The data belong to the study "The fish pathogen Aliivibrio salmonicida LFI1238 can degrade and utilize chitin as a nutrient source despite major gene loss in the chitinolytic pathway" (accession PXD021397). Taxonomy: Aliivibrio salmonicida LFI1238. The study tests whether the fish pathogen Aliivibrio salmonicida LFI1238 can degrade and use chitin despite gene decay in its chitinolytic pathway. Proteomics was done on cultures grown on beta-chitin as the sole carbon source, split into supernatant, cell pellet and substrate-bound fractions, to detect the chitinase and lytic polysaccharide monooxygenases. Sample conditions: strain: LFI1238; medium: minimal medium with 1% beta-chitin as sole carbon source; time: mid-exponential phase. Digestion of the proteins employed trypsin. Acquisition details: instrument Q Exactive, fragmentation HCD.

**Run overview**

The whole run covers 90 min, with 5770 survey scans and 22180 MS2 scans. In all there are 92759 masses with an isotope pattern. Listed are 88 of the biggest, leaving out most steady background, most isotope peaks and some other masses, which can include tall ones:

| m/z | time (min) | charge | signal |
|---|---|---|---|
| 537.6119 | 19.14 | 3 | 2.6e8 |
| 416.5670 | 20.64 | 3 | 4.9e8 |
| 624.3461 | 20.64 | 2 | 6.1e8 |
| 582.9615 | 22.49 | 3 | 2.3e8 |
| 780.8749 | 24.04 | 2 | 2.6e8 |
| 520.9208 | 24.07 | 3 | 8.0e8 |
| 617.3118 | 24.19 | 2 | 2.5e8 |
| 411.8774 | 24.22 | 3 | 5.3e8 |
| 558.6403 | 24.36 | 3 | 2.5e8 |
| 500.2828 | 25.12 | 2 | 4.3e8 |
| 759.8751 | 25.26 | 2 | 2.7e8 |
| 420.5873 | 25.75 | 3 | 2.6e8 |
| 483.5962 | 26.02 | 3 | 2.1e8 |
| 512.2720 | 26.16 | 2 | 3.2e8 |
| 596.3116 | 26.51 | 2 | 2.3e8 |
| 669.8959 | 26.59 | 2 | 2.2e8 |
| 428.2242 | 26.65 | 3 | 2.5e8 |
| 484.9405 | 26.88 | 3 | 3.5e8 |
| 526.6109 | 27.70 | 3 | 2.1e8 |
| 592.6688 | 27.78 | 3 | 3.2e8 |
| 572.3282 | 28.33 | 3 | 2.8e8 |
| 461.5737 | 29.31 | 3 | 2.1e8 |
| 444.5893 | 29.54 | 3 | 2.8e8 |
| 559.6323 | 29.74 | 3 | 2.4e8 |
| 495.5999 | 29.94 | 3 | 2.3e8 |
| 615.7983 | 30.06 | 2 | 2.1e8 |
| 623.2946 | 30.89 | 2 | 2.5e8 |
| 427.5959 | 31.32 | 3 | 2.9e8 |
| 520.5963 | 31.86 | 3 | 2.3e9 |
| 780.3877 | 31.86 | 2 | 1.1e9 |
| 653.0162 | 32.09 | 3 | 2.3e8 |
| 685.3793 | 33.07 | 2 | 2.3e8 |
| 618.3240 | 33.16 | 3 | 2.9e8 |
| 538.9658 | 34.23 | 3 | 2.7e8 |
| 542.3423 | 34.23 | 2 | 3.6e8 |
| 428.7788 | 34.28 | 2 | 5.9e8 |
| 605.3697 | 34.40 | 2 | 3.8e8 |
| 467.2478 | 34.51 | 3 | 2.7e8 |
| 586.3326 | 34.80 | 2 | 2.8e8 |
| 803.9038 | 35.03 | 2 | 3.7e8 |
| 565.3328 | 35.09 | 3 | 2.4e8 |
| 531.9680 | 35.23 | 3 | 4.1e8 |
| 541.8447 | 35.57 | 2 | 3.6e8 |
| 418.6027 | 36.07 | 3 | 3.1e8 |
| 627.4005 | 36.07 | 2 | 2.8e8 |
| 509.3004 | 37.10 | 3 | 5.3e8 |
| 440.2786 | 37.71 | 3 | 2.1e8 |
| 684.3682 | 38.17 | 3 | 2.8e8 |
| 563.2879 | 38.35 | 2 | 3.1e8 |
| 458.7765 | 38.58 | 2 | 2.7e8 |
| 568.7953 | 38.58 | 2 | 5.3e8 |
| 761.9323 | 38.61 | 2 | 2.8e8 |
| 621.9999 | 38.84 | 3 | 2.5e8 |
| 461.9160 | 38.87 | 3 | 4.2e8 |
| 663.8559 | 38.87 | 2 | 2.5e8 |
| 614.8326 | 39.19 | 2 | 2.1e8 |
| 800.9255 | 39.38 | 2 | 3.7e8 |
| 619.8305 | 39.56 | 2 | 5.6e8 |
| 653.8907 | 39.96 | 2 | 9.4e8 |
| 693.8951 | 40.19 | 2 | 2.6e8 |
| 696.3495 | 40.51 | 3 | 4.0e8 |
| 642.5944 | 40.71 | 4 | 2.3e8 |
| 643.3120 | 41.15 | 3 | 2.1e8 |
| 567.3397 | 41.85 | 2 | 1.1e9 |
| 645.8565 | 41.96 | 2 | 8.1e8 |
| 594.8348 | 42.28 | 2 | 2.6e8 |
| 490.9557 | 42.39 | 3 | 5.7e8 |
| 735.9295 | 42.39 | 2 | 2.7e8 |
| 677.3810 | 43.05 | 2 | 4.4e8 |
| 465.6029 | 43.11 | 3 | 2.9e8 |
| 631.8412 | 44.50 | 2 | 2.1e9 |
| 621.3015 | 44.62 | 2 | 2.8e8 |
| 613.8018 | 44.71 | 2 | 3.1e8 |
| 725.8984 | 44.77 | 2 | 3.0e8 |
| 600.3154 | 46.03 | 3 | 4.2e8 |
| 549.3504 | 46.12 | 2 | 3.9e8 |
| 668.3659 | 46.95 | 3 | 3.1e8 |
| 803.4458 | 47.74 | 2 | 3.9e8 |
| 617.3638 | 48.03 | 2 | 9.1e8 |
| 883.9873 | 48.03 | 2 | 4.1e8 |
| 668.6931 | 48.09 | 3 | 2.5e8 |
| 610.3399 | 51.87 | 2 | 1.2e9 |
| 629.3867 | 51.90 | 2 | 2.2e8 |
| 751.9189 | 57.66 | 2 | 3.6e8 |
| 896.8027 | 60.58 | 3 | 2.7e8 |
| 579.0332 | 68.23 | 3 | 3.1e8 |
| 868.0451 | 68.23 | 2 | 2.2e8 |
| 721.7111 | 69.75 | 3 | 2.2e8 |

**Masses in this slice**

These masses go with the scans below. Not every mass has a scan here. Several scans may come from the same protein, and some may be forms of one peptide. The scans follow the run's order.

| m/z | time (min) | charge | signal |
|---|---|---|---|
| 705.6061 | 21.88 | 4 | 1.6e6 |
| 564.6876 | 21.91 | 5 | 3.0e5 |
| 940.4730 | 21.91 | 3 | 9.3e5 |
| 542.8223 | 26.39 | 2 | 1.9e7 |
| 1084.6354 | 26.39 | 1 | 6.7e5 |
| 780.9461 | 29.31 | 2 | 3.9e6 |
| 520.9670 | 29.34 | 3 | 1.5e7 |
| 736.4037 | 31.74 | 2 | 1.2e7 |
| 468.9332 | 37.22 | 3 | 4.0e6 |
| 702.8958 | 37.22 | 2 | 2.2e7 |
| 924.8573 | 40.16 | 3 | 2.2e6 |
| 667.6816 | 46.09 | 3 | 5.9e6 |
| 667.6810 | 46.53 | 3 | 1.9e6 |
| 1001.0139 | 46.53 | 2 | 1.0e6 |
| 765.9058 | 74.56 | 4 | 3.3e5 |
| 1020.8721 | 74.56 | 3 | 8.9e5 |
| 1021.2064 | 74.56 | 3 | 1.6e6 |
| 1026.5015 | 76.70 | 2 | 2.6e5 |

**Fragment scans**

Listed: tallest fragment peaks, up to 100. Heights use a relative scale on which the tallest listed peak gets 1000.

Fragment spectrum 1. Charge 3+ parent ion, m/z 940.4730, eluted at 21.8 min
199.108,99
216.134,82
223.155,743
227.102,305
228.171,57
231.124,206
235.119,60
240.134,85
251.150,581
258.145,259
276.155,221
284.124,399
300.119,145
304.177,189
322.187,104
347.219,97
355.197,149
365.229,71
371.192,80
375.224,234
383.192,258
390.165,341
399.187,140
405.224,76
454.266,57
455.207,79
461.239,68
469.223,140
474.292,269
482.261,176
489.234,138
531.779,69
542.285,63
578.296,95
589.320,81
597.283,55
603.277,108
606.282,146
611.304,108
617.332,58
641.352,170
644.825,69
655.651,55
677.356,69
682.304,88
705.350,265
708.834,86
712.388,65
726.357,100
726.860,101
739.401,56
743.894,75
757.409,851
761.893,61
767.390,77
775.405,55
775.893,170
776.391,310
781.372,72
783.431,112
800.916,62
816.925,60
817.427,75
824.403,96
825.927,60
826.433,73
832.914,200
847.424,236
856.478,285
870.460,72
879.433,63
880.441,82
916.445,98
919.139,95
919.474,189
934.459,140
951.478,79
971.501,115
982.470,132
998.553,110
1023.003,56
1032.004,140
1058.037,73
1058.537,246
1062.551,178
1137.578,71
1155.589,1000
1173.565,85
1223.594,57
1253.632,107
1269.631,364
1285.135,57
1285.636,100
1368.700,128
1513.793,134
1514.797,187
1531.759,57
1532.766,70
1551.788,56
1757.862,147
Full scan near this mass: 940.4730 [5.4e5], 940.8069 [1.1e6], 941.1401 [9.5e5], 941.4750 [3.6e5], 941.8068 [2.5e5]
Ranking:
* HIAM[Oxidation]HVAASKPEYVNPSDVPADVVEK, 99%
From: Elongation factor Ts (tsf, B6EK56)
Ions assigned: internal PE-CO = 199.108 | internal SK = 216.134 | a2 = 223.155 | internal PE = 227.102 | b2 = 251.150 | y2-H2O = 258.145 | y2 = 276.155 | internal PAD = 284.124 | internal PSD = 300.119 | b3-H2O = 304.177 | b3 = 322.187 | internal KPE = 355.197 | y3 = 375.224 | internal DVPA = 383.192 | internal PEY = 390.165 | internal PSDV = 399.187 | b4-CH4SO = 405.224 | internal AM[Oxidation]HV = 455.207 | b4 = 469.223 | y4 = 474.292 | internal PADVV = 482.261 | internal PEYV = 489.234 | b10^2+ = 531.779 | b5-CH4SO = 542.285 | y11^2+ = 578.296 | y5 = 589.320 | internal PEYVN = 603.277 | b5 = 606.282 | internal PADVVE = 611.304 | b6-CH4SO = 641.352 | b12^2+ = 644.825 | a6 = 677.356 | b6 = 705.350 | b7-CH4SO = 712.388 | b13^2+ = 726.357 | b13^2+ M+1 = 726.860 | y7-H2O = 739.401 | y7 = 757.409 | b14^2+ = 775.893 | b7 = 776.391 | b8-CH4SO = 783.431 | b15-NH3^2+ = 824.403 | b15^2+ = 832.914 | b8 = 847.424 | y8 = 856.478 | b9-CH4SO = 870.460 | y16^2+ = 879.433 | b9-H2O = 916.445 | prec-CH4SO^3+ = 919.139 | prec-CH4SO^3+ M+1 = 919.474 | b9 = 934.459 | y9 = 971.501 | b18^2+ = 982.470 | b10-CH4SO = 998.553 | b19-H2O^2+ = 1023.003 | b19^2+ = 1032.004 | y20^2+ = 1058.037 | y10 = 1058.537 | b10 = 1062.551 | y11-H2O = 1137.578 | y11 = 1155.589 | b22^2+ = 1173.565 | y12 = 1269.631 | y24^2+ = 1285.135 | y24^2+ M+1 = 1285.636 | y13 = 1368.700 | y14 = 1531.759 | b14-H2O = 1532.766 | y16 = 1757.862

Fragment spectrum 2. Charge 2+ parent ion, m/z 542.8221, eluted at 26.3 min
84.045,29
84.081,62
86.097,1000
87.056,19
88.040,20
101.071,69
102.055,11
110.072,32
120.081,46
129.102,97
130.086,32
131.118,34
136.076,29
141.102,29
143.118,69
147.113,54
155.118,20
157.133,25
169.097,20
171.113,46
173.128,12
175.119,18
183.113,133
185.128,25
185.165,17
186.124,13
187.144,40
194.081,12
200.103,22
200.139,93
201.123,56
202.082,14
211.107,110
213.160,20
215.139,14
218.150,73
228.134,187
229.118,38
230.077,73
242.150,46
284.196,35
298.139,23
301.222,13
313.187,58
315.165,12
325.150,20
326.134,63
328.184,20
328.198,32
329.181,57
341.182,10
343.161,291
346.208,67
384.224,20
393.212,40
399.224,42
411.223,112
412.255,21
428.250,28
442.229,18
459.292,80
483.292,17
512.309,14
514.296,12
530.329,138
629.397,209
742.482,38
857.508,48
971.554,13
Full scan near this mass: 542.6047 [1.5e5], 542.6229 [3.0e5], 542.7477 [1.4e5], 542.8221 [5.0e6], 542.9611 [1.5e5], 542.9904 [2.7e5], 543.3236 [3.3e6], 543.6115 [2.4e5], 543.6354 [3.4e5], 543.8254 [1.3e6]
Ranking:
* LNDIVALQAK, 99%
From: Elongation factor Ts (tsf, B6EK56)
Ions assigned: immonium Q-NH3 = 84.045 | immonium K-NH3 = 84.081 | immonium L/I = 86.097 | immonium N = 87.056 | immonium D = 88.040 | immonium Q = 101.071 | y1-H2O = 129.102 | y1-NH3 = 130.086 | internal VA-CO = 143.118 | y1 = 147.113 | internal AL-CO = 157.133 | internal VA = 171.113 | internal AL = 185.128 | internal IV-CO = 185.165 | internal QA = 200.103 | a2 = 200.139 | y2-NH3 = 201.123 | internal ND-CO = 202.082 | b2-NH3 = 211.107 | internal IV = 213.160 | y2 = 218.150 | b2 = 228.134 | internal DI = 229.118 | internal ND = 230.077 | internal LQ = 242.150 | internal IVA = 284.196 | internal ALQ = 313.187 | a3 = 315.165 | b3-H2O = 325.150 | b3-NH3 = 326.134 | internal DIV = 328.184 | y3-H2O = 328.198 | y3-NH3 = 329.181 | b3 = 343.161 | y3 = 346.208 | internal ALQA = 384.224 | internal DIVA = 399.224 | internal VALQ = 412.255 | internal NDIV = 442.229 | y4 = 459.292 | y5 = 530.329 | y6 = 629.397 | y7 = 742.482 | y8 = 857.508 | y9 = 971.554

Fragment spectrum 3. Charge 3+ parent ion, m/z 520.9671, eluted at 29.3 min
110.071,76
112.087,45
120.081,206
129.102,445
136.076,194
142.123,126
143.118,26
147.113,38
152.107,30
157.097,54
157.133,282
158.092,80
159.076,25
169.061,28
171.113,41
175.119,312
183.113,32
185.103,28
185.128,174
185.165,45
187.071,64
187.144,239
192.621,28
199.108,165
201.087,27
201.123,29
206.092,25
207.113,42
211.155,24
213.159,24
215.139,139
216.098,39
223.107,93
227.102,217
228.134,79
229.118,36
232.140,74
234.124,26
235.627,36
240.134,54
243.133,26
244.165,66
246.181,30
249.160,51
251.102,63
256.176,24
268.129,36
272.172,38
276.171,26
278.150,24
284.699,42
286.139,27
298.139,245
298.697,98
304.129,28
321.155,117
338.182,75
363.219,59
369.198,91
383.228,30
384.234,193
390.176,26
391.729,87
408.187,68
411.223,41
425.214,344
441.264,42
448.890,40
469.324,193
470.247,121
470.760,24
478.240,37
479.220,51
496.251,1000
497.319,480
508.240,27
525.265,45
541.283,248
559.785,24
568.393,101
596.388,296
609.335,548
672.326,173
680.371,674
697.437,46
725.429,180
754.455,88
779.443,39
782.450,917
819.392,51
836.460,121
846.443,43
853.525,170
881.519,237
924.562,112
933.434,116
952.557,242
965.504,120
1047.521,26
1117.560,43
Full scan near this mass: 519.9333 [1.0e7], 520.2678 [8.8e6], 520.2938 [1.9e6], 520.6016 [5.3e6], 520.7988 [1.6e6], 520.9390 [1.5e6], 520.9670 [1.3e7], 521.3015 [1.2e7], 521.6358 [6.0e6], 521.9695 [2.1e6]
Ranking:
* RVQLVEGVALASYR, 99%
From: Elongation factor Ts (tsf, B6EK56)
Ions assigned: immonium R-NH3 = 112.087 | b2-NH3^2+ = 120.081 | internal GV-CO = 129.102 | immonium Y = 136.076 | internal VA-CO = 143.118 | internal GV = 157.097 | internal AL-CO = 157.133 | y1-NH3 = 158.092 | internal AS = 159.076 | internal EG-H2O = 169.061 | internal VA = 171.113 | y1 = 175.119 | internal AL = 185.128 | internal LV-CO = 185.165 | internal EG = 187.071 | b3^2+ = 192.621 | internal VE-CO = 201.123 | internal LV = 213.159 | internal SY-CO = 223.107 | internal VQ = 228.134 | internal VE = 229.118 | b4^2+ = 249.160 | internal SY = 251.102 | b2 = 256.176 | internal VEG-H2O = 268.129 | internal VEG = 286.139 | b5^2+ = 298.697 | y2-NH3 = 321.155 | y2 = 338.182 | b6^2+ = 363.219 | b3 = 384.234 | b7^2+ = 391.729 | y3-NH3 = 408.187 | y3 = 425.214 | b8^2+ = 441.264 | a4 = 469.324 | y4-H2O = 478.240 | y4-NH3 = 479.220 | y4 = 496.251 | b4 = 497.319 | a5 = 568.393 | b5 = 596.388 | y5 = 609.335 | y6 = 680.371 | a6 = 697.437 | b6 = 725.429 | a7 = 754.455 | y7 = 779.443 | b7 = 782.450 | y8 = 836.460 | a8 = 853.525 | b8 = 881.519 | a9 = 924.562 | b9 = 952.557 | y9 = 965.504
Probable second peptide in the scan: ITPEAINFMATHGR [z=3] - b2 = 215.139 | y2 = 232.140 | y3 = 369.198 | y4 = 470.247 | y5 = 541.283 | y6 = 672.326 | y7 = 819.392 | y8 = 933.434 | y10 = 1117.560

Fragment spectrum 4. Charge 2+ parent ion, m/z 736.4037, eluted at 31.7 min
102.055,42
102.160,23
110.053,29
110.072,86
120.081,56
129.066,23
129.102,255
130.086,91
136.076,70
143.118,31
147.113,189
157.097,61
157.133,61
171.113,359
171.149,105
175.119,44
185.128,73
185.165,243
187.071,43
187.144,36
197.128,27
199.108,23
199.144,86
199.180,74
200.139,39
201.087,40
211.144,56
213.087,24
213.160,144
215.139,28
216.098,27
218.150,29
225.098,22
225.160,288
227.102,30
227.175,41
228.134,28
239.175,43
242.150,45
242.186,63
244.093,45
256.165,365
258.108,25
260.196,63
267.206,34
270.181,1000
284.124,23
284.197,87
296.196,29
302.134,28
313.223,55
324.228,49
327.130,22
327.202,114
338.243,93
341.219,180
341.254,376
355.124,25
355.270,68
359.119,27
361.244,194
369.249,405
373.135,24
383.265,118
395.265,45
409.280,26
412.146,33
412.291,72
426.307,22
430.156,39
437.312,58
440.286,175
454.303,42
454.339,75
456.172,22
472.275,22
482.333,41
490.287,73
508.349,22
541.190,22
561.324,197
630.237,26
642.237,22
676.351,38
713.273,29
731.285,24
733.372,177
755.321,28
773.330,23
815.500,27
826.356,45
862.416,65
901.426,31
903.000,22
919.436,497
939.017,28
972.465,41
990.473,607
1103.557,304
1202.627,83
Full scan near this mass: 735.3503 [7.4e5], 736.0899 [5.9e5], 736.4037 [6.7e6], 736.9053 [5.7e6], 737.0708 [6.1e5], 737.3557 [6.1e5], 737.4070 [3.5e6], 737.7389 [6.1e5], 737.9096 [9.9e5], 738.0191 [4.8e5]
Ranking:
* IGVVIAGEGDAETLK, 99%
From: Elongation factor Ts (tsf, B6EK56)
Ions assigned: immonium E = 102.055 | internal AG = 129.066 | y1-H2O = 129.102 | y1-NH3 = 130.086 | a2 = 143.118 | y1 = 147.113 | internal GV = 157.097 | internal IA-CO = 157.133 | b2 = 171.113 | internal VV-CO = 171.149 | internal IA = 185.128 | internal VI-CO = 185.165 | internal GE = 187.071 | internal TL-CO = 187.144 | internal TL-H2O = 197.128 | internal VV = 199.144 | internal AE = 201.087 | internal VI = 213.160 | internal TL = 215.139 | internal IAG = 242.150 | a3 = 242.186 | internal GEG = 244.093 | internal GVV = 256.165 | internal AGE = 258.108 | y2 = 260.196 | b3 = 270.181 | internal AET-H2O = 284.124 | internal VIA = 284.197 | internal AET = 302.134 | internal VIAG = 341.219 | a4 = 341.254 | internal GEGD = 359.119 | y3 = 361.244 | b4 = 369.249 | internal EGDA = 373.135 | internal VVIA = 383.265 | a5 = 454.339 | y4-H2O = 472.275 | b5 = 482.333 | y4 = 490.287 | y5 = 561.324 | y6 = 676.351 | y7 = 733.372 | y8 = 862.416 | y9-H2O = 901.426 | y9 = 919.436 | y10-H2O = 972.465 | y10 = 990.473 | y11 = 1103.557 | y12 = 1202.627

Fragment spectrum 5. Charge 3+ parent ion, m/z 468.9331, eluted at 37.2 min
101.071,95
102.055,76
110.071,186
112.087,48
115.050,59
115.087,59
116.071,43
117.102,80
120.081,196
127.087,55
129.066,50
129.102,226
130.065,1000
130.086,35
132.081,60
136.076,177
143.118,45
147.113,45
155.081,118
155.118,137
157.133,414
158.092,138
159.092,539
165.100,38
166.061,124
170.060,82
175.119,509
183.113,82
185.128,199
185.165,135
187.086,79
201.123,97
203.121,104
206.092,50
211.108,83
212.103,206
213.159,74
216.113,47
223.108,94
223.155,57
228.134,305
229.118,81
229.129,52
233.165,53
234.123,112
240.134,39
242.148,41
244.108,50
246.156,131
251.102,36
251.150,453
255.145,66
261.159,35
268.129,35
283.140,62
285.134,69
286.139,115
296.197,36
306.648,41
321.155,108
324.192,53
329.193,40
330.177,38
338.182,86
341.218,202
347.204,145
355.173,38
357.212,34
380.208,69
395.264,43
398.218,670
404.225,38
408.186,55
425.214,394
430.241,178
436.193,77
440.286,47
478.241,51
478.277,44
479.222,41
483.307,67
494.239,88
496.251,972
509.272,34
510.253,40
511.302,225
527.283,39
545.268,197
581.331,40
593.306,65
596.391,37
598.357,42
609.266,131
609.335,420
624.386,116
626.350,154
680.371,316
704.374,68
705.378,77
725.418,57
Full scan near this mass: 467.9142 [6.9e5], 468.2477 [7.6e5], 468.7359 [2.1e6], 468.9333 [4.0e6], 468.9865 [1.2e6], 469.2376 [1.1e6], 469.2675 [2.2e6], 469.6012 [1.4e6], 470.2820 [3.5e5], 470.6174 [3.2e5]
Compared with scan 3, this peptide measures about 156.10 Da lighter. Shared peaks include scan 3's y1, y2, y3, y4, y5 and y6. Shifted by that mass: scan 3's b3 to 228.134 (b2 here), b4 to 341.218 (b3 here), b5 to 440.286 (b4 here), b7 to 626.350 (b6 here), b8 to 725.418 (b7 here).
Ranking:
* VQLVEGVALASYR, 99%
From: Elongation factor Ts (tsf, B6EK56)
Ions assigned: immonium Q = 101.071 | immonium E = 102.055 | immonium R-NH3 = 112.087 | immonium Y = 136.076 | y1-NH3 = 158.092 | y1 = 175.119 | b2-NH3 = 211.108 | b2 = 228.134 | internal VEG-H2O = 268.129 | internal VEG = 286.139 | y2-NH3 = 321.155 | b3-NH3 = 324.192 | y2 = 338.182 | b3 = 341.218 | y3-NH3 = 408.186 | y3 = 425.214 | b4 = 440.286 | y4-H2O = 478.241 | y4-NH3 = 479.222 | y4 = 496.251 | a6 = 598.357 | y5 = 609.335 | b6 = 626.350 | y6 = 680.371 | b7 = 725.418
Probable second peptide in the scan: IHFIIPGGAGGGWDM[Oxidation]TAR [z=4] - y2 = 246.156 | b2 = 251.150 | y3 = 347.204 | b3 = 398.218 | y4 = 494.239 | b4 = 511.302 | y5 = 609.266 | b5 = 624.386

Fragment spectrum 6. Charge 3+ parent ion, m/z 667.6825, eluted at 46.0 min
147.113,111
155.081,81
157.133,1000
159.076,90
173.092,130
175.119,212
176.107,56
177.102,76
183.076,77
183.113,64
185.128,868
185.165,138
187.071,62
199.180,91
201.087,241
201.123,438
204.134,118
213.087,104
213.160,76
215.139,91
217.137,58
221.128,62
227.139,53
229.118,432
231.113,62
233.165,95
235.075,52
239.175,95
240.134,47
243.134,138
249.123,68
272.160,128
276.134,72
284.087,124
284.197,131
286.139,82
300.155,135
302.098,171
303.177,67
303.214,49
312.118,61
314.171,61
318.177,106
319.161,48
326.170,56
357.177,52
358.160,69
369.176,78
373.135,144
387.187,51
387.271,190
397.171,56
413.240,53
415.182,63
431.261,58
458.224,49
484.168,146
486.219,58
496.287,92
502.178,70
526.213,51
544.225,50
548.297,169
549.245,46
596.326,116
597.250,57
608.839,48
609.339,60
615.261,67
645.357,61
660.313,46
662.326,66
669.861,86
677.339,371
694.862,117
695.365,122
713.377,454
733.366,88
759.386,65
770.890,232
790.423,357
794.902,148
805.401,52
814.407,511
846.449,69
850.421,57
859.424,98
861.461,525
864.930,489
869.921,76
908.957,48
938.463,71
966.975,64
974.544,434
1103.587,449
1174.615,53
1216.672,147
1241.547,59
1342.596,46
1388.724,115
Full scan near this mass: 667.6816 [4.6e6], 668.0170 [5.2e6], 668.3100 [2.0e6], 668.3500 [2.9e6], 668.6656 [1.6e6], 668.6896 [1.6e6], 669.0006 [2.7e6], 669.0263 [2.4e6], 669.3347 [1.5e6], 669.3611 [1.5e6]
Ranking:
* ALVEAEGDIELAIENMRK, 99%
From: Elongation factor Ts (tsf, B6EK56)
Ions assigned: y1 = 147.113 | a2 = 157.133 | b2 = 185.128 | internal EGD-H2O = 284.087 | b3 = 284.197 | internal GDI = 286.139 | internal VEA = 300.155 | internal EGD = 302.098 | y2 = 303.214 | internal ELA = 314.171 | internal IEN = 357.177 | internal DIE = 358.160 | internal AEGD = 373.135 | b4 = 413.240 | internal EGDI = 415.182 | y4 = 548.297 | y10^2+ = 608.839 | y10^2+ M+1 = 609.339 | y5-NH3 = 660.313 | y5 = 677.339 | y12^2+ = 694.862 | y12^2+ M+1 = 695.365 | y13^2+ = 759.386 | y6 = 790.423 | y14^2+ = 794.902 | y15-H2O^2+ = 850.421 | y15^2+ = 859.424 | y7 = 861.461 | y16^2+ = 908.957 | y8 = 974.544 | y9 = 1103.587 | y10 = 1216.672 | y12 = 1388.724

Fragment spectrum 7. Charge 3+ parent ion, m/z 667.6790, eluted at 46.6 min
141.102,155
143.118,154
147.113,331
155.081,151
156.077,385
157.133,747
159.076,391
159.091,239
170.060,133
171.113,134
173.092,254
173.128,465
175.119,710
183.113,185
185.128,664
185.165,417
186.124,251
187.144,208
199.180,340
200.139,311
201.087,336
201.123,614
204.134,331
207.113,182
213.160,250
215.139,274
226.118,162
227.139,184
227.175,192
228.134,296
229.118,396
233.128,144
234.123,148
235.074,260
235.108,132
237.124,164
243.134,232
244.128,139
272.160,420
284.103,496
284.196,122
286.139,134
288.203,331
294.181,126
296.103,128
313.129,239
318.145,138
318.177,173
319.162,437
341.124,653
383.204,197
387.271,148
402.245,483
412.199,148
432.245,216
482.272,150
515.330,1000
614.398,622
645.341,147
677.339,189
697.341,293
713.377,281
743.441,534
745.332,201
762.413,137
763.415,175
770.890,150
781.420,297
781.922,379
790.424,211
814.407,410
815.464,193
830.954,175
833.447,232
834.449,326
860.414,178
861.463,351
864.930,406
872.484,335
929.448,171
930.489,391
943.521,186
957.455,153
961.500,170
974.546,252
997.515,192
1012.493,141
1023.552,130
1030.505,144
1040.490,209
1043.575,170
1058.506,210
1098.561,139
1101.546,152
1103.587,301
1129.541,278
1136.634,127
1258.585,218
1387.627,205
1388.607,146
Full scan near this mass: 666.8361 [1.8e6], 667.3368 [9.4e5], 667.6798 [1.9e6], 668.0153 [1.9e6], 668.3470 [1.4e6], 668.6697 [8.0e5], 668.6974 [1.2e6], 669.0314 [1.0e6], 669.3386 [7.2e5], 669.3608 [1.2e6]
The same precursor as scan 6. The peaks in common include scan 6's b2, b3, y1, y5, y6, y7, y8 and y9.
Ranking:
* ALVEAEGDIELAIENMRK, 90%
From: Elongation factor Ts (tsf, B6EK56)
Ions assigned: y1 = 147.113 | a2 = 157.133 | b2 = 185.128 | b3 = 284.196 | y5 = 677.339 | y6 = 790.424 | y7 = 861.463 | y8 = 974.546 | y9 = 1103.587

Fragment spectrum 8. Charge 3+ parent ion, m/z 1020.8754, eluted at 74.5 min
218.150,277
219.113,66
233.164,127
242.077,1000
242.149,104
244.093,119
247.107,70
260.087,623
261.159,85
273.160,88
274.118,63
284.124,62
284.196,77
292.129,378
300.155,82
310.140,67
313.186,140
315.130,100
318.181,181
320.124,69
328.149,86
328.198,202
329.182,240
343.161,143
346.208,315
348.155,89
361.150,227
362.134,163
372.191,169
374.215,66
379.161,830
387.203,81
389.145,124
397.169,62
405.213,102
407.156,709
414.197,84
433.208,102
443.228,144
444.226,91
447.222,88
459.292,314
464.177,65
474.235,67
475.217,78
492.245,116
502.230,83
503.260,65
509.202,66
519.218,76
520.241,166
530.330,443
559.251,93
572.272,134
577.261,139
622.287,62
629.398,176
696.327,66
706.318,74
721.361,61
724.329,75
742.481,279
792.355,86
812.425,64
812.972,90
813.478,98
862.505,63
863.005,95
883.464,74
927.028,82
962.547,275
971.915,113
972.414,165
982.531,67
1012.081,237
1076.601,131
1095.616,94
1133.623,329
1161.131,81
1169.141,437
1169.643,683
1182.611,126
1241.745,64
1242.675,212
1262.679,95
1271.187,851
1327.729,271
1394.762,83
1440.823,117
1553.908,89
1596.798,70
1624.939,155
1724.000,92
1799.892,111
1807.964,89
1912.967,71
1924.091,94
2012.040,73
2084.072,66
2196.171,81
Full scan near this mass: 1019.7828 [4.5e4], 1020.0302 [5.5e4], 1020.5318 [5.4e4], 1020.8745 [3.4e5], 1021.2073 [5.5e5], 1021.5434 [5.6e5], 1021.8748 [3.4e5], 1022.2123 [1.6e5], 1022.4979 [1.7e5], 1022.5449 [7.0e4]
Against scan 2, the neutral mass is about 1975.97 Da heavier. Recurring here: scan 2's y2, y3, y4, y5, y6 and y7.
Ranking:
* DSGFLGFANEVAEVALAERLNDIVALQAK, 99%
From: Elongation factor Ts (tsf, B6EK56)
Ions assigned: y2 = 218.150 | internal FA = 219.113 | internal FL-CO = 233.164 | b3-H2O = 242.077 | internal LQ = 242.149 | internal NE = 244.093 | b3 = 260.087 | internal FL = 261.159 | internal SGF-H2O = 274.118 | internal VAL = 284.196 | internal SGF = 292.129 | internal EVA = 300.155 | internal ALQ = 313.186 | internal ANE = 315.130 | internal GFL = 318.181 | y3-H2O = 328.198 | y3-NH3 = 329.182 | internal NEV = 343.161 | y3 = 346.208 | a4 = 379.161 | b4-H2O = 389.145 | internal SGFL = 405.213 | b4 = 407.156 | internal ANEV = 414.197 | y4 = 459.292 | a5 = 492.245 | b5-H2O = 502.230 | b5 = 520.241 | y5 = 530.330 | b6-H2O = 559.251 | b6 = 577.261 | y6 = 629.398 | b7-H2O = 706.318 | b7 = 724.329 | y7 = 742.481 | y15^2+ = 812.972 | y15^2+ M+1 = 813.478 | y16^2+ = 862.505 | y16^2+ M+1 = 863.005 | y17^2+ = 927.028 | y18^2+ = 962.547 | y28^3+ = 982.531 | y19^2+ = 1012.081 | y20^2+ = 1076.601 | y21^2+ = 1133.623 | y22^2+ = 1169.141 | y22^2+ M+1 = 1169.643 | y23^2+ = 1242.675 | y24-NH3^2+ = 1262.679 | y24^2+ = 1271.187 | y25^2+ = 1327.729 | y13 = 1440.823 | y14 = 1553.908 | y15 = 1624.939 | y16 = 1724.000 | y18 = 1924.091

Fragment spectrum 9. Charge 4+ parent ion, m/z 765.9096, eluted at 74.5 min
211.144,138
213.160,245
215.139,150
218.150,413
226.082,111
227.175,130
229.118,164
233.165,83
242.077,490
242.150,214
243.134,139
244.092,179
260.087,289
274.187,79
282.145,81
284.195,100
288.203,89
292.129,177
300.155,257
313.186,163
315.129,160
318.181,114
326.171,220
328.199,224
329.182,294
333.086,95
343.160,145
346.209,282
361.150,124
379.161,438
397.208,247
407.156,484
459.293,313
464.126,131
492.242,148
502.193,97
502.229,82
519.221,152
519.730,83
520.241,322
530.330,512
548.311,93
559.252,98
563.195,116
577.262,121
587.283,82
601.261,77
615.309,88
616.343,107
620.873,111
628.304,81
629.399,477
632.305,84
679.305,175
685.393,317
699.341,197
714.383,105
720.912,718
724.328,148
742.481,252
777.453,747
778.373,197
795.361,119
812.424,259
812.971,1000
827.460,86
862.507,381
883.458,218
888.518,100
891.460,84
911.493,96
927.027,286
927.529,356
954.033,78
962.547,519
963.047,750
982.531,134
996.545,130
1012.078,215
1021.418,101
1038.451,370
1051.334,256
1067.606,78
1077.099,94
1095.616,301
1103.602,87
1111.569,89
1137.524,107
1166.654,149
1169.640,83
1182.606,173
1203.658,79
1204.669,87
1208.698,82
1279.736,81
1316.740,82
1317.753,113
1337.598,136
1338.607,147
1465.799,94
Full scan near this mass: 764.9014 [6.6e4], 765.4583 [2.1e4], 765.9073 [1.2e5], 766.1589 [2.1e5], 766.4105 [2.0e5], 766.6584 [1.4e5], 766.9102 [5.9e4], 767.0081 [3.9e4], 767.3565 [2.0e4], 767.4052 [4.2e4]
The same neutral mass as scan 8, at another charge and at about the same time. Recurring here: scan 8's y6, y7, y15^2+, y16^2+, y17^2+, y18^2+, y19^2+ and y28^3+.
Ranking:
* DSGFLGFANEVAEVALAERLNDIVALQAK, 99%
From: Elongation factor Ts (tsf, B6EK56)
Ions assigned: internal IV = 213.160 | y2 = 218.150 | internal NE-H2O = 226.082 | internal EV = 229.118 | b3-H2O = 242.077 | internal LQ = 242.150 | internal NE = 244.092 | b3 = 260.087 | internal EVA-H2O = 282.145 | internal VAL = 284.195 | internal SGF = 292.129 | internal EVA = 300.155 | internal ALQ = 313.186 | internal ANE = 315.129 | internal GFL = 318.181 | y3-H2O = 328.199 | y3-NH3 = 329.182 | internal NEV = 343.160 | y3 = 346.209 | a4 = 379.161 | b4 = 407.156 | y4 = 459.293 | a5 = 492.242 | b5-H2O = 502.229 | b5 = 520.241 | y5 = 530.330 | b6-H2O = 559.252 | b6 = 577.262 | y11^2+ = 620.873 | y6 = 629.399 | y12^2+ = 685.393 | y13^2+ = 720.912 | b7 = 724.328 | y7 = 742.481 | y14^2+ = 777.453 | b8 = 795.361 | y15^2+ = 812.971 | y16^2+ = 862.507 | y17^2+ = 927.027 | y17^2+ M+1 = 927.529 | y18-NH3^2+ = 954.033 | y18^2+ = 962.547 | y18^2+ M+1 = 963.047 | y28^3+ = 982.531 | y19^2+ = 1012.078 | b10-NH3 = 1021.418 | b10 = 1038.451 | y10-NH3 = 1067.606 | b11 = 1137.524 | b13 = 1337.598 | b13 M+1 = 1338.607

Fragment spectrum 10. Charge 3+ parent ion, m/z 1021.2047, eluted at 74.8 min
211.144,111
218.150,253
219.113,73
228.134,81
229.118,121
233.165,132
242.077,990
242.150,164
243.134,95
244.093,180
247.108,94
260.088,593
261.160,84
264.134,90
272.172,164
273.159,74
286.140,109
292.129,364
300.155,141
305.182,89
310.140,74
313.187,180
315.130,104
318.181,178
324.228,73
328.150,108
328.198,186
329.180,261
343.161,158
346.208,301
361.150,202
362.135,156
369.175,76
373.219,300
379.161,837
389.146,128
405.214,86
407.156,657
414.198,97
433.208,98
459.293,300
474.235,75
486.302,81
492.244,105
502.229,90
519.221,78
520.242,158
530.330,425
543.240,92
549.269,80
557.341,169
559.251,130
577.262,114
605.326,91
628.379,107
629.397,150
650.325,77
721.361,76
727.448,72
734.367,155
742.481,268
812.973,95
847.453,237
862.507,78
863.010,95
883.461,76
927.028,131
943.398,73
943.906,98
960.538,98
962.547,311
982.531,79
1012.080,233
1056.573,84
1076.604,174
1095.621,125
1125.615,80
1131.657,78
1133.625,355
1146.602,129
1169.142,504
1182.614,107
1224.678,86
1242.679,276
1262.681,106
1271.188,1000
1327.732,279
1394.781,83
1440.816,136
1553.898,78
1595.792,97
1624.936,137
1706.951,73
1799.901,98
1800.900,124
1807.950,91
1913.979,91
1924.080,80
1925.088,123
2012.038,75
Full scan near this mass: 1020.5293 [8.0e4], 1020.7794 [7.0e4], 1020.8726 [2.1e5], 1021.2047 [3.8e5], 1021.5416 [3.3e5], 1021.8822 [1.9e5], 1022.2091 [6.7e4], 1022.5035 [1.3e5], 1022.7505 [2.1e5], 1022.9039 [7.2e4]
Ranking:
* DSGFLGFANEVAEVALAERLNDIVALQAK picked at isotope +1, 99%
From: Elongation factor Ts (tsf, B6EK56)
Ions assigned: y2 = 218.150 | internal FA = 219.113 | internal LN = 228.134 | internal EV = 229.118 | internal FL-CO = 233.165 | b3-H2O = 242.077 | internal LQ = 242.150 | internal NE = 244.093 | b3 = 260.088 | internal FL = 261.160 | internal SGF = 292.129 | internal EVA = 300.155 | internal ALQ = 313.187 | internal ANE = 315.130 | internal GFL = 318.181 | y3-H2O = 328.198 | y3-NH3 = 329.180 | internal NEV = 343.161 | y3 = 346.208 | a4 = 379.161 | b4-H2O = 389.146 | internal SGFL = 405.214 | b4 = 407.156 | internal ANEV = 414.198 | y4 = 459.293 | a5 = 492.244 | b5-H2O = 502.229 | b5 = 520.242 | y5 = 530.330 | a6 = 549.269 | b6-H2O = 559.251 | b6 = 577.262 | y6 = 629.397 | y7 = 742.481 | y15^2+ = 812.973 | y16^2+ = 862.507 | y16^2+ M+1 = 863.010 | y17^2+ = 927.028 | y18^2+ = 962.547 | y28^3+ = 982.531 | y19^2+ = 1012.080 | y20^2+ = 1076.604 | y21^2+ = 1133.625 | y22^2+ = 1169.142 | y23^2+ = 1242.679 | y24-NH3^2+ = 1262.681 | y24^2+ = 1271.188 | y25^2+ = 1327.732 | y13 = 1440.816 | y14 = 1553.898 | y15 = 1624.936 | y18 = 1924.080 | y18 M+1 = 1925.088

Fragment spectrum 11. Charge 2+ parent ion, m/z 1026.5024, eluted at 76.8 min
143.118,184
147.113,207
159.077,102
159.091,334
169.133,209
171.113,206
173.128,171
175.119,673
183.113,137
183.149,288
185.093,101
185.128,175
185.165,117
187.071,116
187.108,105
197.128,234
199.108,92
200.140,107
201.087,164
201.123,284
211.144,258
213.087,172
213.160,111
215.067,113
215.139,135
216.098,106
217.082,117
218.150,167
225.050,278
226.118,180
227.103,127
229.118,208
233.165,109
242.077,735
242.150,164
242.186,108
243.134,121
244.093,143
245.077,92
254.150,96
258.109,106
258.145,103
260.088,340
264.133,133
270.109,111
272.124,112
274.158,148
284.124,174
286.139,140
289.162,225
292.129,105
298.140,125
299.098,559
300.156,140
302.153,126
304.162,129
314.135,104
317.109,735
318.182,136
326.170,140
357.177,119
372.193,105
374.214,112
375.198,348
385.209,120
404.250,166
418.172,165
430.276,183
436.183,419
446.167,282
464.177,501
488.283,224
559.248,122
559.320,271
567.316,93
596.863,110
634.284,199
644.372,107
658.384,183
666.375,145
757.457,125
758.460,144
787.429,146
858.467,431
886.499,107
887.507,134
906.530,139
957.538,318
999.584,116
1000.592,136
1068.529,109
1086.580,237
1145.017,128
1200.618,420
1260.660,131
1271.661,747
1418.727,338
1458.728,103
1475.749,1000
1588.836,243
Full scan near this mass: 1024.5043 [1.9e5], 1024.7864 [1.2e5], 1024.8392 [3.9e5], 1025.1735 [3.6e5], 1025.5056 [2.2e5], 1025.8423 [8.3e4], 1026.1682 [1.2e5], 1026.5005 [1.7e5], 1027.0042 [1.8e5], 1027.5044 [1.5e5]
Ranking:
* [Carbamidomethyl]-DSGFLGFANEVAEVALAER, 70%
From: Elongation factor Ts (tsf, B6EK56), if the peptide is right
Ions assigned: internal LG-CO = 143.118 | internal LG = 171.113 | y1 = 175.119 | internal AL = 185.128 | internal AE = 201.087 | internal EV-CO = 201.123 | internal NE-CO = 216.098 | internal EV = 229.118 | b2-H2O = 242.077 | internal NE = 244.093 | b2 = 260.088 | internal SGF = 292.129 | b3-H2O = 299.098 | internal EVA = 300.156 | y2 = 304.162 | b3 = 317.109 | internal GFL = 318.182 | y3 = 375.198 | internal ALAE = 385.209 | a4 = 436.183 | b4-H2O = 446.167 | b4 = 464.177 | y4 = 488.283 | b5-H2O = 559.248 | y5 = 559.320 | b6 = 634.284 | y6 = 658.384 | y7 = 787.429 | y8 = 858.467 | y9 = 957.538 | y10 = 1086.580 | y11 = 1200.618 | y12 = 1271.661 | y13 = 1418.727 | y14-NH3 = 1458.728 | y14 = 1475.749 | y15 = 1588.836

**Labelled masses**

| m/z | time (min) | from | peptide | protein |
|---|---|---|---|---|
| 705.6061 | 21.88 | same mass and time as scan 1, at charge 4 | HIAM[Oxidation]HVAASKPEYVNPSDVPADVVEK | tsf |
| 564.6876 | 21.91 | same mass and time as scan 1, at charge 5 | HIAM[Oxidation]HVAASKPEYVNPSDVPADVVEK | tsf |
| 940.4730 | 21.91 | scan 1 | HIAM[Oxidation]HVAASKPEYVNPSDVPADVVEK | tsf |
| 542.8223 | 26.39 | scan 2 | LNDIVALQAK | tsf |
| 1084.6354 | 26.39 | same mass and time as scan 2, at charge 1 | LNDIVALQAK | tsf |
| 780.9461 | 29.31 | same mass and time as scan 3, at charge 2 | RVQLVEGVALASYR | tsf |
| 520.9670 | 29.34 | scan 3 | RVQLVEGVALASYR | tsf |
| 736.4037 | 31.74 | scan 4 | IGVVIAGEGDAETLK | tsf |
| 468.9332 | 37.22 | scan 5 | VQLVEGVALASYR | tsf |
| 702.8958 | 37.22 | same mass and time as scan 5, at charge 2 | VQLVEGVALASYR | tsf |
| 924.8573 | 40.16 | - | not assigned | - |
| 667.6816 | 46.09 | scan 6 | ALVEAEGDIELAIENMRK | tsf |
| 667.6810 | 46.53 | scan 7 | ALVEAEGDIELAIENMRK | tsf |
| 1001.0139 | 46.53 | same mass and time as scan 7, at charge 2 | ALVEAEGDIELAIENMRK | tsf |
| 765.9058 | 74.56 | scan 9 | DSGFLGFANEVAEVALAERLNDIVALQAK | tsf |
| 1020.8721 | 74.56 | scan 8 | DSGFLGFANEVAEVALAERLNDIVALQAK | tsf |
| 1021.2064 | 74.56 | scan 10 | DSGFLGFANEVAEVALAERLNDIVALQAK picked at isotope +1 | tsf |
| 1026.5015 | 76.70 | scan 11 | [Carbamidomethyl]-DSGFLGFANEVAEVALAER (uncertain) | tsf, if the peptide is right |

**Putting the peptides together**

- Scans 1, 2, 3, 4, 5, 6, 7, 8, 9 and 10: 7 peptides of Elongation factor Ts (tsf, B6EK56). These scans cover residues 26-43, 86-114, 134-147 and 152-192 of its 282 residues. Scan 11 may belong here too.